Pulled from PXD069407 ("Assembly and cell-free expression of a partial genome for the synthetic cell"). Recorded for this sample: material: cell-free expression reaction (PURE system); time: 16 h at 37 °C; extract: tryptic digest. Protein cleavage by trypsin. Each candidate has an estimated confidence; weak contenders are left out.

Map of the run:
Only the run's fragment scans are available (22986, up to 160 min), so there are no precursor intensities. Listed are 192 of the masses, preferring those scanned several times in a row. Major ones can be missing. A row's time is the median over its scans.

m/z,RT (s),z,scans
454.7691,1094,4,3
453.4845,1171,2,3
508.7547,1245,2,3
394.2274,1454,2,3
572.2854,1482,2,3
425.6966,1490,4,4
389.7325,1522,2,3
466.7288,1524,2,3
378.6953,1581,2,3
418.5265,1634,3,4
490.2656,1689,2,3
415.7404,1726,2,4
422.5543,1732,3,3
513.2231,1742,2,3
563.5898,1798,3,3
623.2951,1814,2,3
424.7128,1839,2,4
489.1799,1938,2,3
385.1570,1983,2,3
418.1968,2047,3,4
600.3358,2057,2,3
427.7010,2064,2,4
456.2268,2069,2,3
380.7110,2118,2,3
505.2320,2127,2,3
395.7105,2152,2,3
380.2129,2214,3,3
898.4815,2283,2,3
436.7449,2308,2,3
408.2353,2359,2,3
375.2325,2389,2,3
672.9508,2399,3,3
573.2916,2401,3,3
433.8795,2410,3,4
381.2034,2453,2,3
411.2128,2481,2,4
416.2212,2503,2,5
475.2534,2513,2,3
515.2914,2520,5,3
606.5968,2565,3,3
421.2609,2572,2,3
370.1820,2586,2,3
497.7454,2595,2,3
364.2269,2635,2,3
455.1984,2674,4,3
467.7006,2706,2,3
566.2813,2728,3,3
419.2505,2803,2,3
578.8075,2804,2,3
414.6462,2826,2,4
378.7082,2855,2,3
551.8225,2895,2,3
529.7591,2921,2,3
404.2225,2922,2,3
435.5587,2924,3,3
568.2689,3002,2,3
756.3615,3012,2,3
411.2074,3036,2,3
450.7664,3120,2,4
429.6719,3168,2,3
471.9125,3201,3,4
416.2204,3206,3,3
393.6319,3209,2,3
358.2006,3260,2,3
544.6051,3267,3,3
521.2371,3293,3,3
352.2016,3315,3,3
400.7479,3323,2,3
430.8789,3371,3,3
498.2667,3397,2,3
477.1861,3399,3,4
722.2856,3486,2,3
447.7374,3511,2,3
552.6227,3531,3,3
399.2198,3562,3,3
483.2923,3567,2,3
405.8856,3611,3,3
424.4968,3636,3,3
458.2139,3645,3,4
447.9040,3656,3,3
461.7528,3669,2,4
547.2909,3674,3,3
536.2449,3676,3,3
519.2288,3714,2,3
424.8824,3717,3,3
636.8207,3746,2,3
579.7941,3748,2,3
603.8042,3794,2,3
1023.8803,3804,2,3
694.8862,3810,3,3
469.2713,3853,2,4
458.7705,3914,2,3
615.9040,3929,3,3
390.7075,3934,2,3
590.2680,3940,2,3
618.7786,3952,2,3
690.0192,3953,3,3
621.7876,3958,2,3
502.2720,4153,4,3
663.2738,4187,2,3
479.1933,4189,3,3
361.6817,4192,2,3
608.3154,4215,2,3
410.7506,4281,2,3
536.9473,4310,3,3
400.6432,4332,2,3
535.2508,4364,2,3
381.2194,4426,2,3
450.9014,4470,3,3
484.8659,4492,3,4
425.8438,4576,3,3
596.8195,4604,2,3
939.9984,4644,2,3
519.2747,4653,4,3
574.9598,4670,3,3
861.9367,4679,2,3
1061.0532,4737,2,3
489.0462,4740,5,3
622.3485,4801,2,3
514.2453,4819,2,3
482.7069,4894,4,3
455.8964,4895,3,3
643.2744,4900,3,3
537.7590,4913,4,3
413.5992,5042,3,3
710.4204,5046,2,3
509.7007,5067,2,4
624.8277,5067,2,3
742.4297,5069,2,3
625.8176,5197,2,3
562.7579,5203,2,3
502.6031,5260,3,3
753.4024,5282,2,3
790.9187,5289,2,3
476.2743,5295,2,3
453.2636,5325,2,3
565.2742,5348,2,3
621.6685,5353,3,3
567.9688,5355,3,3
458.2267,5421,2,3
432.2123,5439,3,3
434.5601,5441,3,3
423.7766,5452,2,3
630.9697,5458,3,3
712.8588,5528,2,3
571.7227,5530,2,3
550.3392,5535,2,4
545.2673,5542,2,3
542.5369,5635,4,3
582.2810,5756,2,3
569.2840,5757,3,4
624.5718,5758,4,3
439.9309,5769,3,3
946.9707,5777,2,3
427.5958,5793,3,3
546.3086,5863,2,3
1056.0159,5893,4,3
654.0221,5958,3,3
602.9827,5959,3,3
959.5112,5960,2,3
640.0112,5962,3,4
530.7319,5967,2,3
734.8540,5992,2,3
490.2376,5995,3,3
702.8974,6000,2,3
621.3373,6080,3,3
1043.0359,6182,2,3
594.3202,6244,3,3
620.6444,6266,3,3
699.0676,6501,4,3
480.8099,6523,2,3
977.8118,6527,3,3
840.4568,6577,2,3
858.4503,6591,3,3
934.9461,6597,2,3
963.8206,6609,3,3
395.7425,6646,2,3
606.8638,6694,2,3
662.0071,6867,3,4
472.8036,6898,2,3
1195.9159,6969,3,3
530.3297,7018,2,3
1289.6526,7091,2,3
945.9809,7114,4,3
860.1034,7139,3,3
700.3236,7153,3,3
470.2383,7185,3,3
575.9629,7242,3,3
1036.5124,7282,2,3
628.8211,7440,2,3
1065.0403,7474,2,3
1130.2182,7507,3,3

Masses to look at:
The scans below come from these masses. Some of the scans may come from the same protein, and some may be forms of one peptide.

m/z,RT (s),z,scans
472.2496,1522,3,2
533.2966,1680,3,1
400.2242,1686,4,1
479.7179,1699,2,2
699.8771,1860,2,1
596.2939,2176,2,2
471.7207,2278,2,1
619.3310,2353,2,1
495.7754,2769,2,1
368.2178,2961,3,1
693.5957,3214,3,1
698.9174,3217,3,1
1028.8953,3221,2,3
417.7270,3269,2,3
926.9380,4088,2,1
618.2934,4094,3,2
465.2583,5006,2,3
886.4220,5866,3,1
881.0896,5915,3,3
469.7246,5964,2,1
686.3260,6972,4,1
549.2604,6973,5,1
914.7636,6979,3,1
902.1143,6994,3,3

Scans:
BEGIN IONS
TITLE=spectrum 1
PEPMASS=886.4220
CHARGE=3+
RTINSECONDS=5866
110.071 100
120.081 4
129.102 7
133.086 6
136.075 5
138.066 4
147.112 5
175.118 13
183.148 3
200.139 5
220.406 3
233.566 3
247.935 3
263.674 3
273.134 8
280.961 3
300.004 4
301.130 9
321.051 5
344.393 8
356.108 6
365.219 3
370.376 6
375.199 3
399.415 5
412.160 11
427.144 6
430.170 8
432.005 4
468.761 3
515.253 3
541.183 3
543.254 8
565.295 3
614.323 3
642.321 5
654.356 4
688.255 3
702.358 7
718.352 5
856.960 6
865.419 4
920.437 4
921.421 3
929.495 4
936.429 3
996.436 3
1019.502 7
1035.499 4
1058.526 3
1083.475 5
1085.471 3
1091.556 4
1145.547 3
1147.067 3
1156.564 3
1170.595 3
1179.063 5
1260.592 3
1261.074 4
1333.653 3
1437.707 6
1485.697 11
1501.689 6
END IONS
Putative IDs:
- HYEIVFM[Oxidation]VHPDQSEQVPGMIER, 0.95
What each peak is:
110.071  immonium H
120.081  immonium F
136.075  immonium Y
175.118  y1
273.134  a2
301.130  b2
412.160  b3-H2O
430.170  b3
543.254  b4
614.323  a5
642.321  b5
702.358  y6
929.495  y8
936.429  b7
1035.499  b8
1058.526  y9
1145.547  y10
1147.067  y20-CH4SO++
1179.063  y20++
1260.592  y21++
1485.697  y13

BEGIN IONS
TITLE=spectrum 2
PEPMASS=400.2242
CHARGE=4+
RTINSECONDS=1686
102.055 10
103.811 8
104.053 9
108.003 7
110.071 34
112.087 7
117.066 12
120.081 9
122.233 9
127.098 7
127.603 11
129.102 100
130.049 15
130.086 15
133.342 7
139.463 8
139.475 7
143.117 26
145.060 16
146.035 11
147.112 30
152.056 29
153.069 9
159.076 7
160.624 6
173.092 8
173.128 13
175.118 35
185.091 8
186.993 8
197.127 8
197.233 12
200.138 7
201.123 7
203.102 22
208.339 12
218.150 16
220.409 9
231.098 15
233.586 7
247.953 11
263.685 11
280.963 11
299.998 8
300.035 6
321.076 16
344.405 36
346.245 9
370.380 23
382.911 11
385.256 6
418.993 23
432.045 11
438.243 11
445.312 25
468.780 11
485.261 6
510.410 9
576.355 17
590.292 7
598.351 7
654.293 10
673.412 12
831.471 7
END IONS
Putative IDs:
- TKHAVTEASPMVKAK, 0.99
What each peak is:
102.055  immonium E
104.053  immonium M
110.071  immonium H
129.102  y1-H2O
130.086  y1-NH3
147.112  y1
200.138  y2-H2O
201.123  y2-NH3
218.150  y2
346.245  y3
438.243  b4
445.312  y4
576.355  y5
673.412  y6
831.471  y8

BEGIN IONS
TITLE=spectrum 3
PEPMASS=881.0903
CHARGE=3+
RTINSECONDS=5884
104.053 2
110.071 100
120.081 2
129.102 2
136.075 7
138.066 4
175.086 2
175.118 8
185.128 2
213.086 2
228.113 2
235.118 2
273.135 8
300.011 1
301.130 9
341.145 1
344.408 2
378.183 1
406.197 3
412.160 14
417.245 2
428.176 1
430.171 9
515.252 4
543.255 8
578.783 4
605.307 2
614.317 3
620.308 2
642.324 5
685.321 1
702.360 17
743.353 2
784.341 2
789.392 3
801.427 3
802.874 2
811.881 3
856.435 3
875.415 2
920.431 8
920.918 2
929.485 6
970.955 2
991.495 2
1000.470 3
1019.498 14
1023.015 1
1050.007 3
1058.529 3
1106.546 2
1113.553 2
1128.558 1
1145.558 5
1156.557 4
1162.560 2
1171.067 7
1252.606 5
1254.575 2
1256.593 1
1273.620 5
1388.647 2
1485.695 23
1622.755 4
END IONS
Against scan 1, this peptide measures about 16.00 Da lighter. Recurring here: that scan's b4, b5, y1, y6, y8, y9, y10 and y13. Shifted by that mass, divided by the ion's charge: scan 1's b7 to 920.431, b8 to 1019.498, y20++ to 1171.067, y21++ to 1252.606.
Putative IDs:
- HYEIVFMVHPDQSEQVPGMIER, 0.99
What each peak is:
104.053  immonium M
110.071  immonium H
120.081  immonium F
136.075  immonium Y
175.118  y1
213.086  internal PD
235.118  internal HP
273.135  a2
301.130  b2
341.145  internal PDQ
378.183  internal VFM
406.197  internal YEI
412.160  b3-H2O
417.245  y3
428.176  internal PDQS
430.171  b3
543.255  b4
578.783  b9++
605.307  y5
642.324  b5
702.360  y6
743.353  y13++
789.392  b6
801.427  y7
802.874  y14-H2O++
811.881  y14++
875.415  precursor-NH3+++
920.431  b7
920.918  b15++
929.485  y8
1000.470  y17++
1019.498  b8
1050.007  y18++
1058.529  y9
1106.546  y19++
1128.558  a9
1145.558  y10
1156.557  b9
1162.560  y20-NH3++
1171.067  y20++
1252.606  y21++
1256.593  y11-NH3
1273.620  y11
1388.647  y12
1485.695  y13
1622.755  y14

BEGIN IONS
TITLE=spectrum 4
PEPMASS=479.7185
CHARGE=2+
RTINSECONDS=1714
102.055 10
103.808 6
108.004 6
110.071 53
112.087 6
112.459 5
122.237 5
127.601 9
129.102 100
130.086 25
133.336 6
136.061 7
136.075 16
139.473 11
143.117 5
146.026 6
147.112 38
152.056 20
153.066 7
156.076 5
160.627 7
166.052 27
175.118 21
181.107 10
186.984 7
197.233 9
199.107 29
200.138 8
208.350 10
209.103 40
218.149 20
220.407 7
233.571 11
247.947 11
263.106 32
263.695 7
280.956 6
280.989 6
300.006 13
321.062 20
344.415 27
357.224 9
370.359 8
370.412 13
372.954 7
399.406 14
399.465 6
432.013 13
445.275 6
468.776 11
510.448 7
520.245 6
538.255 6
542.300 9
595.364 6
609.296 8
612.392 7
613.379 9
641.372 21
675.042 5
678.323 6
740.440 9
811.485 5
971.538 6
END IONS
Putative IDs:
- HAVTEASPM[Oxidation], 0.99
What each peak is:
102.055  immonium E
110.071  immonium H
166.052  y1
181.107  a2
199.107  y2-CH4SO
209.103  b2
263.106  y2
520.245  b5-H2O
538.255  b5
609.296  b6
678.323  b7-H2O

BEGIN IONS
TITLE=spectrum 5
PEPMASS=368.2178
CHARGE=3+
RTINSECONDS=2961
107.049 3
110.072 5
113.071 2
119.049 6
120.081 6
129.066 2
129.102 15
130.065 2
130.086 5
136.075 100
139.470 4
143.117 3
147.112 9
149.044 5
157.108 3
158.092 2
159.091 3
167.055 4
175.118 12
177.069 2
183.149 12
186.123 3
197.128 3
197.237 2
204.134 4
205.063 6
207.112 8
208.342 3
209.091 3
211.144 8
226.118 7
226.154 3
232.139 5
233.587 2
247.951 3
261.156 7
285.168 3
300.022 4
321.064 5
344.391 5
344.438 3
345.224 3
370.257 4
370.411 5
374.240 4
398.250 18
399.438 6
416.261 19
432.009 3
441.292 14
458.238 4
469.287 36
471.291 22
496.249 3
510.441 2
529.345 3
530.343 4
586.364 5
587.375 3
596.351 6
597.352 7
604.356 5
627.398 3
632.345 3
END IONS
Putative IDs:
- RQLAYPINK, 0.99
What each peak is:
129.102  y1-H2O
130.086  y1-NH3
136.075  immonium Y
147.112  y1
183.149  internal PI-CO
211.144  internal PI
261.156  y2
285.168  b2
370.257  a3
374.240  y3
398.250  b3
441.292  a4
469.287  b4
471.291  y4
604.356  a5
632.345  b5
Apparently also in the isolation window: M[Oxidation]GLALGR (2+), giving y1 175.118, b2 205.063, y2 232.139, y3 345.224, y4 416.261, y5 529.345, y6 586.364

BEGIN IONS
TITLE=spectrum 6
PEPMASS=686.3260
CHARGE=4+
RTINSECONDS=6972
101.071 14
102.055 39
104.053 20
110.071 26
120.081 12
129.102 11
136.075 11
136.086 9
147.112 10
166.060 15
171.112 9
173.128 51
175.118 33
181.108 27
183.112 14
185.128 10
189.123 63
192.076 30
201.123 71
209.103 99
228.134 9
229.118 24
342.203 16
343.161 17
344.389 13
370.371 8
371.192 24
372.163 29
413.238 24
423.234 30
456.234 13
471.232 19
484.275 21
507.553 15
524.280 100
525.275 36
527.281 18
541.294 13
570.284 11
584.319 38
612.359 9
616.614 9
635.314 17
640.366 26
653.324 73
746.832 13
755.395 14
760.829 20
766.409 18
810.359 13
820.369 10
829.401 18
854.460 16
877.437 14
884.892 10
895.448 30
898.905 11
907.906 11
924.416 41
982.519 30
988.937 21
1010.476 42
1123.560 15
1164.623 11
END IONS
Putative IDs:
- AHYVLMNVEAPQEVIDELETTFR with a potassium ion in place of a proton (+37.956 Da); the site is not settled, 0.90
What each peak is:
101.071  immonium Q
102.055  immonium E
104.053  immonium M
110.071  immonium H
120.081  immonium F
136.075  immonium Y
175.118  y1
181.108  a2
201.123  internal VE-CO
209.103  b2
229.118  internal VE
343.161  internal NVE
372.163  b3
423.234  y3
471.232  b4
524.280  y4
584.319  b5
635.314  y5-H2O
653.324  y5
760.829  b13++
766.409  y6
810.359  b14++
829.401  b7
877.437  y7-H2O
895.448  y7
898.905  y15-H2O++
907.906  y15++
924.416  b16++
988.937  b17++
1010.476  y8
1123.560  y9

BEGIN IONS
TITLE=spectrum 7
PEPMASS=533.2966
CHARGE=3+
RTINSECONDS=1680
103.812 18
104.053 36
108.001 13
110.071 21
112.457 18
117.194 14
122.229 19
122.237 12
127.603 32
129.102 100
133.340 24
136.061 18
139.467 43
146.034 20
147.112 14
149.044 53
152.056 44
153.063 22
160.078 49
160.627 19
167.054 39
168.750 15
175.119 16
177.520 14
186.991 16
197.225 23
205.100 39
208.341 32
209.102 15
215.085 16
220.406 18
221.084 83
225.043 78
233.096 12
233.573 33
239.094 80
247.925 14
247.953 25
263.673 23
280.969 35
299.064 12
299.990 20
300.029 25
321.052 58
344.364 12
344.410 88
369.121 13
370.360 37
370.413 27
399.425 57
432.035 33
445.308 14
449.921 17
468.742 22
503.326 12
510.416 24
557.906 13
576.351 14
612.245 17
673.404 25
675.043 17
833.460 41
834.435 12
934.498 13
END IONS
The same neutral mass as scan 2, in a different charge state and at about the same time. The peaks in common include that scan's y1, y4, y5 and y6.
Putative IDs:
- TKHAVTEASPMVKAK, 0.90
What each peak is:
104.053  immonium M
110.071  immonium H
129.102  y1-H2O
147.112  y1
445.308  y4
576.351  y5
673.404  y6

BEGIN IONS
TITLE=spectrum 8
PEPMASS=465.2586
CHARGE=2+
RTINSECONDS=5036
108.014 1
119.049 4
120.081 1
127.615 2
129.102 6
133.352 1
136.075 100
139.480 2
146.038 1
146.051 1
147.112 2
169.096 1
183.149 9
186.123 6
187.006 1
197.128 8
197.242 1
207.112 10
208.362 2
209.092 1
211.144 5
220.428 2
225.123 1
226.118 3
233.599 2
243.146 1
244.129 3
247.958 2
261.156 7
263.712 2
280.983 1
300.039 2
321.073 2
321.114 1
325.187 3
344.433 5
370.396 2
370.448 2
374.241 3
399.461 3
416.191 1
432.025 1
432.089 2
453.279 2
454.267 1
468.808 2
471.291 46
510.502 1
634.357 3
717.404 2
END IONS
Relative to scan 5, the neutral mass is about 173.13 Da lighter. The peaks in common include that scan's y1, y2, y3 and y4. Shifted by that mass: that scan's b3 to 225.123 (b2 here).
Putative IDs:
- [Gln->pyro-Glu]-QLAYPINK, 0.99
What each peak is:
129.102  y1-H2O
136.075  immonium Y
147.112  y1
183.149  internal PI-CO
197.128  a2
207.112  b2-H2O
211.144  internal PI
225.123  b2
243.146  y2-H2O
244.129  y2-NH3
261.156  y2
325.187  internal PIN
374.241  y3
453.279  y4-H2O
454.267  y4-NH3
471.291  y4
634.357  y5

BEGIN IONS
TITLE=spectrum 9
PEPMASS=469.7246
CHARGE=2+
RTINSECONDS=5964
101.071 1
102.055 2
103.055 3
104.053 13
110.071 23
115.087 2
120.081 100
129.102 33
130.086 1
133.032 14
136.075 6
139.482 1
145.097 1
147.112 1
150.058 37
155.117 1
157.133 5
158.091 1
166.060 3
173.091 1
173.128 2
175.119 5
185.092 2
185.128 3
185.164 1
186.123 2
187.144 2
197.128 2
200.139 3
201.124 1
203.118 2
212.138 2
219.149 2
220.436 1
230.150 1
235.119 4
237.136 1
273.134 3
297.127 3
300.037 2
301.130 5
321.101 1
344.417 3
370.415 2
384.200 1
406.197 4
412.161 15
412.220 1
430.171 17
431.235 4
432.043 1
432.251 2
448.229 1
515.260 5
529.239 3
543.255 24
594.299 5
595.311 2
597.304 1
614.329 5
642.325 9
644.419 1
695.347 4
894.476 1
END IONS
Relative to scan 3, this peptide measures about 1702.81 Da lighter. Recurring here: that scan's b2, b3, b4 and b5.
Putative IDs:
- HYEIVFM, 0.95
What each peak is:
102.055  immonium E
104.053  immonium M
110.071  immonium H
120.081  immonium F
136.075  immonium Y
150.058  y1
273.134  a2
297.127  y2
301.130  b2
406.197  internal YEI
412.161  b3-H2O
430.171  b3
515.260  a4
543.255  b4
614.329  a5
642.325  b5

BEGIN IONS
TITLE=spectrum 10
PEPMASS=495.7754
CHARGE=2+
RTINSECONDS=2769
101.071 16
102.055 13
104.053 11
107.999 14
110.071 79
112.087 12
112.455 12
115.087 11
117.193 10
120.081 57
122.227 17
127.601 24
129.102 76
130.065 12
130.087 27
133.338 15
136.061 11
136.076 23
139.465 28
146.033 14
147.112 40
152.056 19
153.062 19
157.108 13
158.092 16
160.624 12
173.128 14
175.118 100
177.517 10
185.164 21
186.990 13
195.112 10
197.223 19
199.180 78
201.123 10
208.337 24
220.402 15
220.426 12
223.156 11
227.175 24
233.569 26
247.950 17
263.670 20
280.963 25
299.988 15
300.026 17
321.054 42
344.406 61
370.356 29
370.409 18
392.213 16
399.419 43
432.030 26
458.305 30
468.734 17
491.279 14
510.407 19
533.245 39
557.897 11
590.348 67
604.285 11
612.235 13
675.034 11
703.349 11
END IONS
Putative IDs:
- RFNDAVIR, 0.95
What each peak is:
112.087  immonium R-NH3
120.081  immonium F
157.108  y1-H2O
158.092  y1-NH3
175.118  y1
458.305  y4
533.245  b4
604.285  b5
703.349  b6

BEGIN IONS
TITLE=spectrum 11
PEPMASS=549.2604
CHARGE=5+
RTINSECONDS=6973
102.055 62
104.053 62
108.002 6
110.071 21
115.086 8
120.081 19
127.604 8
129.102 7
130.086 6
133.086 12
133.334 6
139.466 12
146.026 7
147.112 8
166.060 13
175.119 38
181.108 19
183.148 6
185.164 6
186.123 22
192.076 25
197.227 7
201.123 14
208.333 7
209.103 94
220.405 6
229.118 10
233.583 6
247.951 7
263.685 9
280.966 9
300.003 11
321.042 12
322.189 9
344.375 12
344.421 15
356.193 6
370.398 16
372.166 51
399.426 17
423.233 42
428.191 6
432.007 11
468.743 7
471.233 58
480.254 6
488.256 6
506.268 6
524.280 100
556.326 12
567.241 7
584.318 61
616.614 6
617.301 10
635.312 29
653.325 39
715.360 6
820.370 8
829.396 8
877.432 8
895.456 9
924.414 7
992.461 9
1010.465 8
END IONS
The same neutral mass as scan 6, at another charge and at about the same time. A modification may sit on another residue here, which would move the fragments between the two sites. The peaks in common include scan 6's b7, b16++, y1, y3, y4, y5, y7 and y8.
Putative IDs:
- AHYVLMNVEAPQEVIDELETTFR + a calcium ion in place of two protons (+37.947 Da) (site open), 0.90
What each peak is:
102.055  immonium E
104.053  immonium M
110.071  immonium H
120.081  immonium F
175.119  y1
181.108  a2
201.123  internal EV-CO
209.103  b2
229.118  internal EV
322.189  y2
372.166  b3
423.233  y3
471.233  b4
506.268  y4-H2O
524.280  y4
556.326  a5
584.318  b5
635.312  y5-H2O
653.325  y5
715.360  b6
829.396  b7
877.432  y7-H2O
895.456  y7
924.414  b16++
992.461  y8-H2O
1010.465  y8

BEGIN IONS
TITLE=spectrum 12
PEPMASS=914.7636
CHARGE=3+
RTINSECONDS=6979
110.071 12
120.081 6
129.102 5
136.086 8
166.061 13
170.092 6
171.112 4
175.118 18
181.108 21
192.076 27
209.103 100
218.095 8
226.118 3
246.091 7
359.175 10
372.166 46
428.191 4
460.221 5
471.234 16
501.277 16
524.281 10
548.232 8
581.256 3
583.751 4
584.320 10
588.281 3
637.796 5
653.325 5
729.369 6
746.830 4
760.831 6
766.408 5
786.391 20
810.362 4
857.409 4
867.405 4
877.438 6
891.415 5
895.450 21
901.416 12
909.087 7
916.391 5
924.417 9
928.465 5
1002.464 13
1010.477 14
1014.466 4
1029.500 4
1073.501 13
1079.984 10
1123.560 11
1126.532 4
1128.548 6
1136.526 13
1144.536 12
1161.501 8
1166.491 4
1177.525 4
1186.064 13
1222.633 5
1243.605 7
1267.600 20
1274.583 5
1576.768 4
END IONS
The same neutral mass as scan 11, in a different charge state and at about the same time. Recurring here: scan 11's b4, b5, b16++, y1, y4, y5, y7 and y8.
Putative IDs:
- AHYVLMNVEAPQEVIDELETTFR, carrying a calcium ion in place of two protons (+37.947 Da) at an undetermined site, 0.90
What each peak is:
110.071  immonium H
120.081  immonium F
175.118  y1
181.108  a2
209.103  b2
218.095  internal MN-CO
226.118  internal PQ
246.091  internal MN
359.175  internal LMN
372.166  b3
471.234  b4
524.281  y4
548.232  b9++
583.751  b10++
584.320  b5
653.325  y5
760.831  b13++
766.408  y6
810.362  b14++
877.438  y7-H2O
895.450  y7
909.087  precursor-NH3+++
924.417  b16++
928.465  b8
1010.477  y8
1014.466  y17++
1079.984  y18++
1123.560  y9
1136.526  y19++
1166.491  b10
1186.064  y20++
1222.633  y10
1267.600  y21++
1576.768  y13

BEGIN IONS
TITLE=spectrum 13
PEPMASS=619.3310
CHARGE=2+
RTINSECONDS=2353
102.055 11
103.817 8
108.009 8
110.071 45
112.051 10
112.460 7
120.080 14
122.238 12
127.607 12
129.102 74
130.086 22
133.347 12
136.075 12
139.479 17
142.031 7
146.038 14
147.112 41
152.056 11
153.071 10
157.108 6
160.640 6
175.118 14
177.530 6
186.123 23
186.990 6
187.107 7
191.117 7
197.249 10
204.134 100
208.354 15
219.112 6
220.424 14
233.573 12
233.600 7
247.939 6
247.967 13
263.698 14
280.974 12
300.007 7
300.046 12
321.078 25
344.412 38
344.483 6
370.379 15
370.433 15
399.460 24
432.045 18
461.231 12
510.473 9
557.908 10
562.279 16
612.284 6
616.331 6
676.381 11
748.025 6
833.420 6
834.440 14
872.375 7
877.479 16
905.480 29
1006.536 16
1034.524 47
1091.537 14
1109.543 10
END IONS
Putative IDs:
- RYTAAITGAEGK, 0.99
What each peak is:
102.055  immonium E
129.102  y1-H2O
130.086  y1-NH3
136.075  immonium Y
147.112  y1
186.123  y2-H2O
187.107  y2-NH3
204.134  y2
461.231  y5
562.279  y6
676.381  b6
834.440  b8
877.479  a9
905.480  b9
1034.524  b10
1091.537  b11

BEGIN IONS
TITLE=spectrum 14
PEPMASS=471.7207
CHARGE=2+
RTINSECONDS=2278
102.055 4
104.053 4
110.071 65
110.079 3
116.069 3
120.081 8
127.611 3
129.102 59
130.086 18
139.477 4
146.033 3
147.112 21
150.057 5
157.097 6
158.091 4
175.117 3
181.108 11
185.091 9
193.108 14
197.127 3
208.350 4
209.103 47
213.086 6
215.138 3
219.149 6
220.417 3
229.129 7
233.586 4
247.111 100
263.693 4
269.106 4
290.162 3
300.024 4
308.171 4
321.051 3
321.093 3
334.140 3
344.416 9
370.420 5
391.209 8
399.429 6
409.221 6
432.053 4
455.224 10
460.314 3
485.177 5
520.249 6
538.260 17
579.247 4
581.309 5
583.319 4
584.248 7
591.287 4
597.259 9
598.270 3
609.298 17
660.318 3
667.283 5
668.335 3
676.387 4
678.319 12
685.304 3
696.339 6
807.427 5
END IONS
Compared with scan 4, this peptide measures about 16.00 Da lighter. The peaks in common include that scan's b2, b5 and b6. Moved by the same mass: scan 4's y1 to 150.057, y2 to 247.111.
Putative IDs:
- HAVTEASPM, 0.99
What each peak is:
102.055  immonium E
104.053  immonium M
110.071  immonium H
150.057  y1
157.097  internal SP-CO
181.108  a2
185.091  internal SP
209.103  b2
247.111  y2
290.162  b3-H2O
308.171  b3
334.140  y3
391.209  b4-H2O
409.221  b4
520.249  b5-H2O
538.260  b5
591.287  b6-H2O
609.298  b6
678.319  b7-H2O

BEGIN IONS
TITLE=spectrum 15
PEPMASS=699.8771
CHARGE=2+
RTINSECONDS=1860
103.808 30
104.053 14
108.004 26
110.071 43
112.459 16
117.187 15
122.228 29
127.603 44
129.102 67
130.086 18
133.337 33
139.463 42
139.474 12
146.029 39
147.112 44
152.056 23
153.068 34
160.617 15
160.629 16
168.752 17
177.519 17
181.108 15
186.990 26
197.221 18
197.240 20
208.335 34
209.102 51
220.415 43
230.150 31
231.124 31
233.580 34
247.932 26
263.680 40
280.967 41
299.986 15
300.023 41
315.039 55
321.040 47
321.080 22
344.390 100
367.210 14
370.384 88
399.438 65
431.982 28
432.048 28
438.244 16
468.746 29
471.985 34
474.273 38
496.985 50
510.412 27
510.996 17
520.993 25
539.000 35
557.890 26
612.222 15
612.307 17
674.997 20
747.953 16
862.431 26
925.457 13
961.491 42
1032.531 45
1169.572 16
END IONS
Against scan 2, this peptide measures about 199.13 Da lighter. The peaks in common include that scan's b4 and y1. Shifted by that mass: that scan's y6 to 474.273 (y4 here).
Putative IDs:
- TKHAVTEASPMVK, 0.99
What each peak is:
104.053  immonium M
110.071  immonium H
129.102  y1-H2O
130.086  y1-NH3
147.112  y1
230.150  b2
367.210  b3
438.244  b4
474.273  y4
862.431  y8
925.457  b9
961.491  y9
1032.531  y10

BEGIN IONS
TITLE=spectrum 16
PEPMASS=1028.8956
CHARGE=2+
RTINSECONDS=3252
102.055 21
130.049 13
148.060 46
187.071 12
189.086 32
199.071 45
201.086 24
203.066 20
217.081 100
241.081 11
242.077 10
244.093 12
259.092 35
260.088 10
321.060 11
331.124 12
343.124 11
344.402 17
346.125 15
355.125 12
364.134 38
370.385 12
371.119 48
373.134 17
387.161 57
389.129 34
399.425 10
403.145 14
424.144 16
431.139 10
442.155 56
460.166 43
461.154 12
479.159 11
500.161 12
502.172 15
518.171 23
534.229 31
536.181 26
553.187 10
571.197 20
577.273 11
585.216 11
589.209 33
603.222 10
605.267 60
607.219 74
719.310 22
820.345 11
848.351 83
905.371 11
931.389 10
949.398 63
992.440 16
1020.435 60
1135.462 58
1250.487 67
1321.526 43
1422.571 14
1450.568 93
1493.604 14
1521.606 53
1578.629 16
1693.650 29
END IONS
Putative IDs:
- RDDFANETADDAEAGDSEE, 0.99
What each peak is:
102.055  immonium E
130.049  y1-H2O
148.060  y1
187.071  internal AD
189.086  internal SE-CO
199.071  internal SE-H2O
201.086  internal AE
203.066  internal DS
217.081  internal SE
242.077  internal GDS-H2O
244.093  internal NE
259.092  y2-H2O
260.088  internal GDS
331.124  internal AGDS
346.125  y3-H2O
364.134  y3
373.134  internal ADDA
387.161  b3
389.129  internal GDSE
403.145  internal TADD
431.139  internal DDAE
461.154  y4-H2O
479.159  y4
518.171  y5-H2O
534.229  b4
536.181  y5
577.273  a5
589.209  y6-H2O
605.267  b5
607.219  y6
719.310  b6
848.351  b7
931.389  b8-H2O
949.398  b8
992.440  a9
1020.435  b9
1135.462  b10
1250.487  b11
1321.526  b12
1422.571  a13
1450.568  b13
1493.604  a14
1521.606  b14
1578.629  b15
1693.650  b16

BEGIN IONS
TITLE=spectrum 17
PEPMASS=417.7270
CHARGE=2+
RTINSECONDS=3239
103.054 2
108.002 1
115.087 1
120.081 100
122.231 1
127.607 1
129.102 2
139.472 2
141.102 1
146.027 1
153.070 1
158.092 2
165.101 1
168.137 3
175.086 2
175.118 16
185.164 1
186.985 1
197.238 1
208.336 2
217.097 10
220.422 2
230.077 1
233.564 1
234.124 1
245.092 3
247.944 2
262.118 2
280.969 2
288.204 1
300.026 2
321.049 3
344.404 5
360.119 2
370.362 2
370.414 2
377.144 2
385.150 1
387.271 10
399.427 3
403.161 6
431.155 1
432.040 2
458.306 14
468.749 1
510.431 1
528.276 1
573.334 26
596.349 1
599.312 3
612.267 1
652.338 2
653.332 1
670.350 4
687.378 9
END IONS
Relative to scan 10, the neutral mass is about 156.10 Da lighter. Shared peaks include scan 10's y1 and y4. Moved by the same mass: that scan's b4 to 377.144 (b3 here).
Putative IDs:
- FNDAVIR, 0.99
What each peak is:
120.081  immonium F
158.092  y1-NH3
175.118  y1
230.077  internal ND
234.124  a2
245.092  b2-NH3
262.118  b2
288.204  y2
360.119  b3-NH3
377.144  b3
387.271  y3
431.155  b4-NH3
458.306  y4
573.334  y5
670.350  y6-NH3
687.378  y6

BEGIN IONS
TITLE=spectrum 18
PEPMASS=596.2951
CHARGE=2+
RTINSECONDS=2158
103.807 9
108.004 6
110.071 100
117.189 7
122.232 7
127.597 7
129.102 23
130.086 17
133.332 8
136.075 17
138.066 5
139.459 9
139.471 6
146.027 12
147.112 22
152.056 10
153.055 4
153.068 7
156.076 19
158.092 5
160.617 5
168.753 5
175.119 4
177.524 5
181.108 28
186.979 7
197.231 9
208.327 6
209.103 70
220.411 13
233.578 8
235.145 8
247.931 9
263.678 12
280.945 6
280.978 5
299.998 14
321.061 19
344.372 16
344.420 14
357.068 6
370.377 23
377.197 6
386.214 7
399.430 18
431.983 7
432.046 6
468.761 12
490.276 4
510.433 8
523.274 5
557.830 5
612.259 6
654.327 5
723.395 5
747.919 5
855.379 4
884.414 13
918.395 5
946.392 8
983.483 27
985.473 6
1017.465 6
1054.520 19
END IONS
Putative IDs:
- HAVTEASPMVK + a sodium ion in place of a proton (+21.982 Da) (site open), 0.90
What each peak is:
110.071  immonium H
129.102  y1-H2O
130.086  y1-NH3
147.112  y1
181.108  a2
209.103  b2
884.414  y8
983.483  y9
1054.520  y10

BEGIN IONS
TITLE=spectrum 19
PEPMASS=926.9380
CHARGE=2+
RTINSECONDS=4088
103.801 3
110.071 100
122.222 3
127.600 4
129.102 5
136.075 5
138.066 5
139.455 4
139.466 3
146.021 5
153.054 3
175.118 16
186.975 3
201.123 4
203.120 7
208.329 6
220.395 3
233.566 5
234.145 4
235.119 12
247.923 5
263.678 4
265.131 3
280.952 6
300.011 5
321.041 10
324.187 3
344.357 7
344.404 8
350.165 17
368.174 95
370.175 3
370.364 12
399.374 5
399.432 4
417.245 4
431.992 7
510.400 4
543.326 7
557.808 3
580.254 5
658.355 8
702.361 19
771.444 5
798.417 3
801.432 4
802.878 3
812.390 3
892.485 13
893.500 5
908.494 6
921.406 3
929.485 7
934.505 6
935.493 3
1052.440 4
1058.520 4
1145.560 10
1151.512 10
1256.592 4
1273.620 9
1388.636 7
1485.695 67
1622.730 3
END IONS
Against scan 3, the neutral mass is about 788.39 Da lighter. Recurring here: that scan's y6, y7, y8, y9, y10, y11, y12 and y13. Shifted by that mass: scan 3's b9 to 368.174 (b3 here).
Putative IDs:
- MVHPDQSEQVPGMIER, 0.99
What each peak is:
110.071  immonium H
175.118  y1
203.120  a2
235.119  internal HP
350.165  b3-H2O
368.174  b3
417.245  y3
580.254  b5
702.361  y6
801.432  y7
802.878  y14-H2O++
929.485  y8
1052.440  b9
1058.520  y9
1145.560  y10
1151.512  b10
1256.592  y11-NH3
1273.620  y11
1388.636  y12
1485.695  y13

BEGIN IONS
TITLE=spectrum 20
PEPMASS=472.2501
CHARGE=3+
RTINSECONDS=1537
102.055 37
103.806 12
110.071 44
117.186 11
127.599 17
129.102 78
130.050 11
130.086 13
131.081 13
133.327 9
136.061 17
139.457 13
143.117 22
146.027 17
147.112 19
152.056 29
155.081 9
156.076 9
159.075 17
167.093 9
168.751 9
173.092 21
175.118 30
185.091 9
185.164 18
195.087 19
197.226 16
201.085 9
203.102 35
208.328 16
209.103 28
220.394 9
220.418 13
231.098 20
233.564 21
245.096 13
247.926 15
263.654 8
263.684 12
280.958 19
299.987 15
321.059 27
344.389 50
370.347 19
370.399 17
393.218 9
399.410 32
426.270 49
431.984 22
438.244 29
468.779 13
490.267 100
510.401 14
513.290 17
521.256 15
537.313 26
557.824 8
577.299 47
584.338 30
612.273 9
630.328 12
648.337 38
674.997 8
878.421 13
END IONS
Compared with scan 15, this peptide measures about 15.99 Da heavier. Recurring here: scan 15's b4 and y1. Shifted by that mass: scan 15's y4 to 490.267, y8 to 878.421.
Putative IDs:
- TKHAVTEASPM[Oxidation]VK, 0.99
What each peak is:
102.055  immonium E
110.071  immonium H
129.102  y1-H2O
130.086  y1-NH3
147.112  y1
393.218  y3
426.270  y4-CH4SO
438.244  b4
490.267  y4
537.313  b5
577.299  y5
584.338  y6-CH4SO
630.328  y6-H2O
648.337  y6
878.421  y8

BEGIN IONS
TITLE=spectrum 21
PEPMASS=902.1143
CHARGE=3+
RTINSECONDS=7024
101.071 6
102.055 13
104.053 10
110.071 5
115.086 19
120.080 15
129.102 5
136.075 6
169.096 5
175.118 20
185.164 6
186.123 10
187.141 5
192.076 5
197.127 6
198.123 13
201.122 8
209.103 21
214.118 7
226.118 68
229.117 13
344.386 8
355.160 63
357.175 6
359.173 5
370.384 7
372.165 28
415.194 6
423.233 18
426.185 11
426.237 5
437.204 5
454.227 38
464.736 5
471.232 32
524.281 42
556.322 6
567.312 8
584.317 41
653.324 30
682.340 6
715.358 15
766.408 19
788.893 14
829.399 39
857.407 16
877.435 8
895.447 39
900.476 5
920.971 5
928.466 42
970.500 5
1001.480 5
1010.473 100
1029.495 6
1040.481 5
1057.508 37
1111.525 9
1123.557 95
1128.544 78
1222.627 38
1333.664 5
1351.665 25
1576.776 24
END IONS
Against scan 11, this peptide measures about 37.94 Da lighter. Recurring here: scan 11's b6, b7, y1, y3, y4, y5, y7 and y8.
Putative IDs:
- AHYVLMNVEAPQEVIDELETTFR, 0.99
What each peak is:
101.071  immonium Q
102.055  immonium E
104.053  immonium M
110.071  immonium H
120.080  immonium F
136.075  immonium Y
169.096  internal AP
175.118  y1
186.123  internal NV-CO
198.123  internal PQ-CO
201.122  internal VE-CO
209.103  b2
214.118  internal NV
226.118  internal PQ
229.117  internal VE
355.160  internal PQE
357.175  internal QEV
359.173  internal LMN
372.165  b3
423.233  y3
454.227  internal PQEV
464.736  b8++
471.232  b4
524.281  y4
556.322  a5
567.312  internal PQEVI
584.317  b5
653.324  y5
682.340  internal PQEVID
715.358  b6
766.408  y6
788.893  y13++
829.399  b7
877.435  y7-H2O
895.447  y7
900.476  a8
928.466  b8
1010.473  y8
1040.481  b9-NH3
1057.508  b9
1111.525  b10-NH3
1123.557  y9
1128.544  b10
1222.627  y10
1333.664  y11-H2O
1351.665  y11
1576.776  y13

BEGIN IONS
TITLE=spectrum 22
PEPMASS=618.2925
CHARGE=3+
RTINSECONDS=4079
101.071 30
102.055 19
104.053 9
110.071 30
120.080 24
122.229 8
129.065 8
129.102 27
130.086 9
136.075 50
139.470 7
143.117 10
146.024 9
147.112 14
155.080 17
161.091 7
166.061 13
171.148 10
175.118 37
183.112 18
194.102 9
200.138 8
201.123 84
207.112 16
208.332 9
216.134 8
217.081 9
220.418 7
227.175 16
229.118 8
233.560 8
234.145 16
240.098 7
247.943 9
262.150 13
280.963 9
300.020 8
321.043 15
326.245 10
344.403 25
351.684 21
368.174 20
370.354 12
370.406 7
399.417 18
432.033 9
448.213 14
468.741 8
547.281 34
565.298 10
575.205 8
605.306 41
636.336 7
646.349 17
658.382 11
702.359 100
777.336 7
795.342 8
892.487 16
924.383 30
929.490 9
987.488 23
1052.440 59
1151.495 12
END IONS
The same neutral mass as scan 19, at another charge and at about the same time. Recurring here: that scan's b3, b9, y1, y6 and y8.
Putative IDs:
- MVHPDQSEQVPGMIER, 0.90
What each peak is:
101.071  immonium Q
102.055  immonium E
104.053  immonium M
110.071  immonium H
175.118  y1
351.684  y6++
368.174  b3
605.306  y5
702.359  y6
777.336  b7-H2O
795.342  b7
924.383  b8
929.490  y8
1052.440  b9

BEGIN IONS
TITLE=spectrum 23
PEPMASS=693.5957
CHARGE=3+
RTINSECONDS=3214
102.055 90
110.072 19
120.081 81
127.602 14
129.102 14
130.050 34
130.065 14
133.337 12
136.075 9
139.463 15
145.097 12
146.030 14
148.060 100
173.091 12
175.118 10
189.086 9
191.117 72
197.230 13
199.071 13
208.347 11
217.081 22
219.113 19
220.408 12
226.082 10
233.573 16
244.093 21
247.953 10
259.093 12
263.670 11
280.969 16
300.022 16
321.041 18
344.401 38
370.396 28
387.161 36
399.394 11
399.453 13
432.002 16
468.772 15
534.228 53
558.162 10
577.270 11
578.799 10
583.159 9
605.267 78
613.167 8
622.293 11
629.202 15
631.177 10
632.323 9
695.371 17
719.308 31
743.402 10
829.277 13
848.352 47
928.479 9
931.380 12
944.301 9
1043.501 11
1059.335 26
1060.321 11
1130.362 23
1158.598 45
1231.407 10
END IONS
Against scan 16, the neutral mass is about 21.99 Da heavier. Recurring here: scan 16's b3, b4, b5, b6, b7 and y1. Shifted by that mass: scan 16's y5 to 558.162, y6 to 629.202.
Putative IDs:
- RDDFANETADDAEAGDSEE with a sodium ion in place of a proton (+21.982 Da) (unlocalised), 0.90
What each peak is:
102.055  immonium E
120.081  immonium F
130.050  y1-H2O
145.097  internal TA-CO
148.060  y1
173.091  internal TA
189.086  internal SE-CO
191.117  internal FA-CO
199.071  internal SE-H2O
217.081  internal SE
219.113  internal FA
226.082  internal NE-H2O
244.093  internal NE
259.093  y2-H2O
387.161  b3
534.228  b4
558.162  y5
577.270  a5
605.267  b5
629.202  y6
719.308  b6
829.277  y8
848.352  b7
931.380  b8-H2O
944.301  y9
1059.335  y10
1130.362  y11
1231.407  y12

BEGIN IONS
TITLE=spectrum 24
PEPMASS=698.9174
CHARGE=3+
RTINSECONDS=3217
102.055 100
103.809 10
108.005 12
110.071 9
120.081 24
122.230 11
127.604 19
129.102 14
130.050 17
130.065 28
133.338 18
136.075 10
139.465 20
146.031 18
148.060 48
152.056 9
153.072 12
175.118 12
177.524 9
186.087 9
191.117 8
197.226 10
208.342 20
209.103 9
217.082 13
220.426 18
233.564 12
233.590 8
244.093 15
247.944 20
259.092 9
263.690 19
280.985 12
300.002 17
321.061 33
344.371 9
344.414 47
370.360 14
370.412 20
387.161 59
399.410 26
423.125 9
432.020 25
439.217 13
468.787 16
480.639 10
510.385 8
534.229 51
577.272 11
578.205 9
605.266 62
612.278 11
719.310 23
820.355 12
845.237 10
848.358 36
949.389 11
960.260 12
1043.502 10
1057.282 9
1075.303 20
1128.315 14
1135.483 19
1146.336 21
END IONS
Relative to scan 16, this peptide measures about 37.95 Da heavier. Shared peaks include scan 16's b3, b4, b5, b6, b7, b8, b10 and y1.
Putative IDs:
- RDDFANETADDAEAGDSEE with a calcium ion in place of two protons (+37.947 Da) (unlocalised), 0.90
What each peak is:
102.055  immonium E
120.081  immonium F
130.050  y1-H2O
148.060  y1
259.092  y2-H2O
387.161  b3
534.229  b4
577.272  a5
605.266  b5
719.310  b6
820.355  a7
845.237  y8
848.358  b7
949.389  b8
960.260  y9
1057.282  y10-H2O
1075.303  y10
1128.315  y11-H2O
1135.483  b10
1146.336  y11

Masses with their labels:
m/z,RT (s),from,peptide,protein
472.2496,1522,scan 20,TKHAVTEASPM[Oxidation]VK,rpsF
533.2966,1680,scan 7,TKHAVTEASPMVKAK,rpsF
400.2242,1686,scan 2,TKHAVTEASPMVKAK,rpsF
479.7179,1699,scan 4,HAVTEASPM[Oxidation],rpsF
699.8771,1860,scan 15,TKHAVTEASPMVK,rpsF
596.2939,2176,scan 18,"HAVTEASPMVK, carrying a sodium ion in place of a proton (+21.982 Da) at an undetermined site",rpsF
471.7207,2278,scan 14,HAVTEASPM,rpsF
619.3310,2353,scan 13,RYTAAITGAEGK,rpsF
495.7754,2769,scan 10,RFNDAVIR,rpsF
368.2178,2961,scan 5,RQLAYPINK,rpsF
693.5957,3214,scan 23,"RDDFANETADDAEAGDSEE, carrying a sodium ion in place of a proton (+21.982 Da) at an undetermined site",rpsF
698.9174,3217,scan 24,"RDDFANETADDAEAGDSEE, carrying a calcium ion in place of two protons (+37.947 Da) at an undetermined site",rpsF
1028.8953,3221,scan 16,RDDFANETADDAEAGDSEE,rpsF
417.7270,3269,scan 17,FNDAVIR,rpsF
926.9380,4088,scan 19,MVHPDQSEQVPGMIER,rpsF
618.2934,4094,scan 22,MVHPDQSEQVPGMIER,rpsF
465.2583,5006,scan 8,[Gln->pyro-Glu]-QLAYPINK,rpsF
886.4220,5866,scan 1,HYEIVFM[Oxidation]VHPDQSEQVPGMIER,rpsF
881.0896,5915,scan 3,HYEIVFMVHPDQSEQVPGMIER,rpsF
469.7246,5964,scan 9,HYEIVFM,rpsF
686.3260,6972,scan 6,"AHYVLMNVEAPQEVIDELETTFR and a potassium ion in place of a proton (+37.956 Da), position not fixed by the fragments",rpsF
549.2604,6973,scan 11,"AHYVLMNVEAPQEVIDELETTFR and a calcium ion in place of two protons (+37.947 Da), position not fixed by the fragments",rpsF
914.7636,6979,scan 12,AHYVLMNVEAPQEVIDELETTFR + a calcium ion in place of two protons (+37.947 Da) (site open),rpsF
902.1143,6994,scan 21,AHYVLMNVEAPQEVIDELETTFR,rpsF

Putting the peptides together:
- Scans 1, 2, 3, 4, 5, 6, 7, 8, 9, 10, 11, 12, 13, 14, 15, 16, 17, 18, 19, 20, 21, 22, 23 and 24: 14 peptides of Small ribosomal subunit protein bS6 (rpsF, P0A4D1, Escherichia coli). These scans cover residues 3-35, 45-53, 57-86, 92-106 and 113-131 of its 131 residues.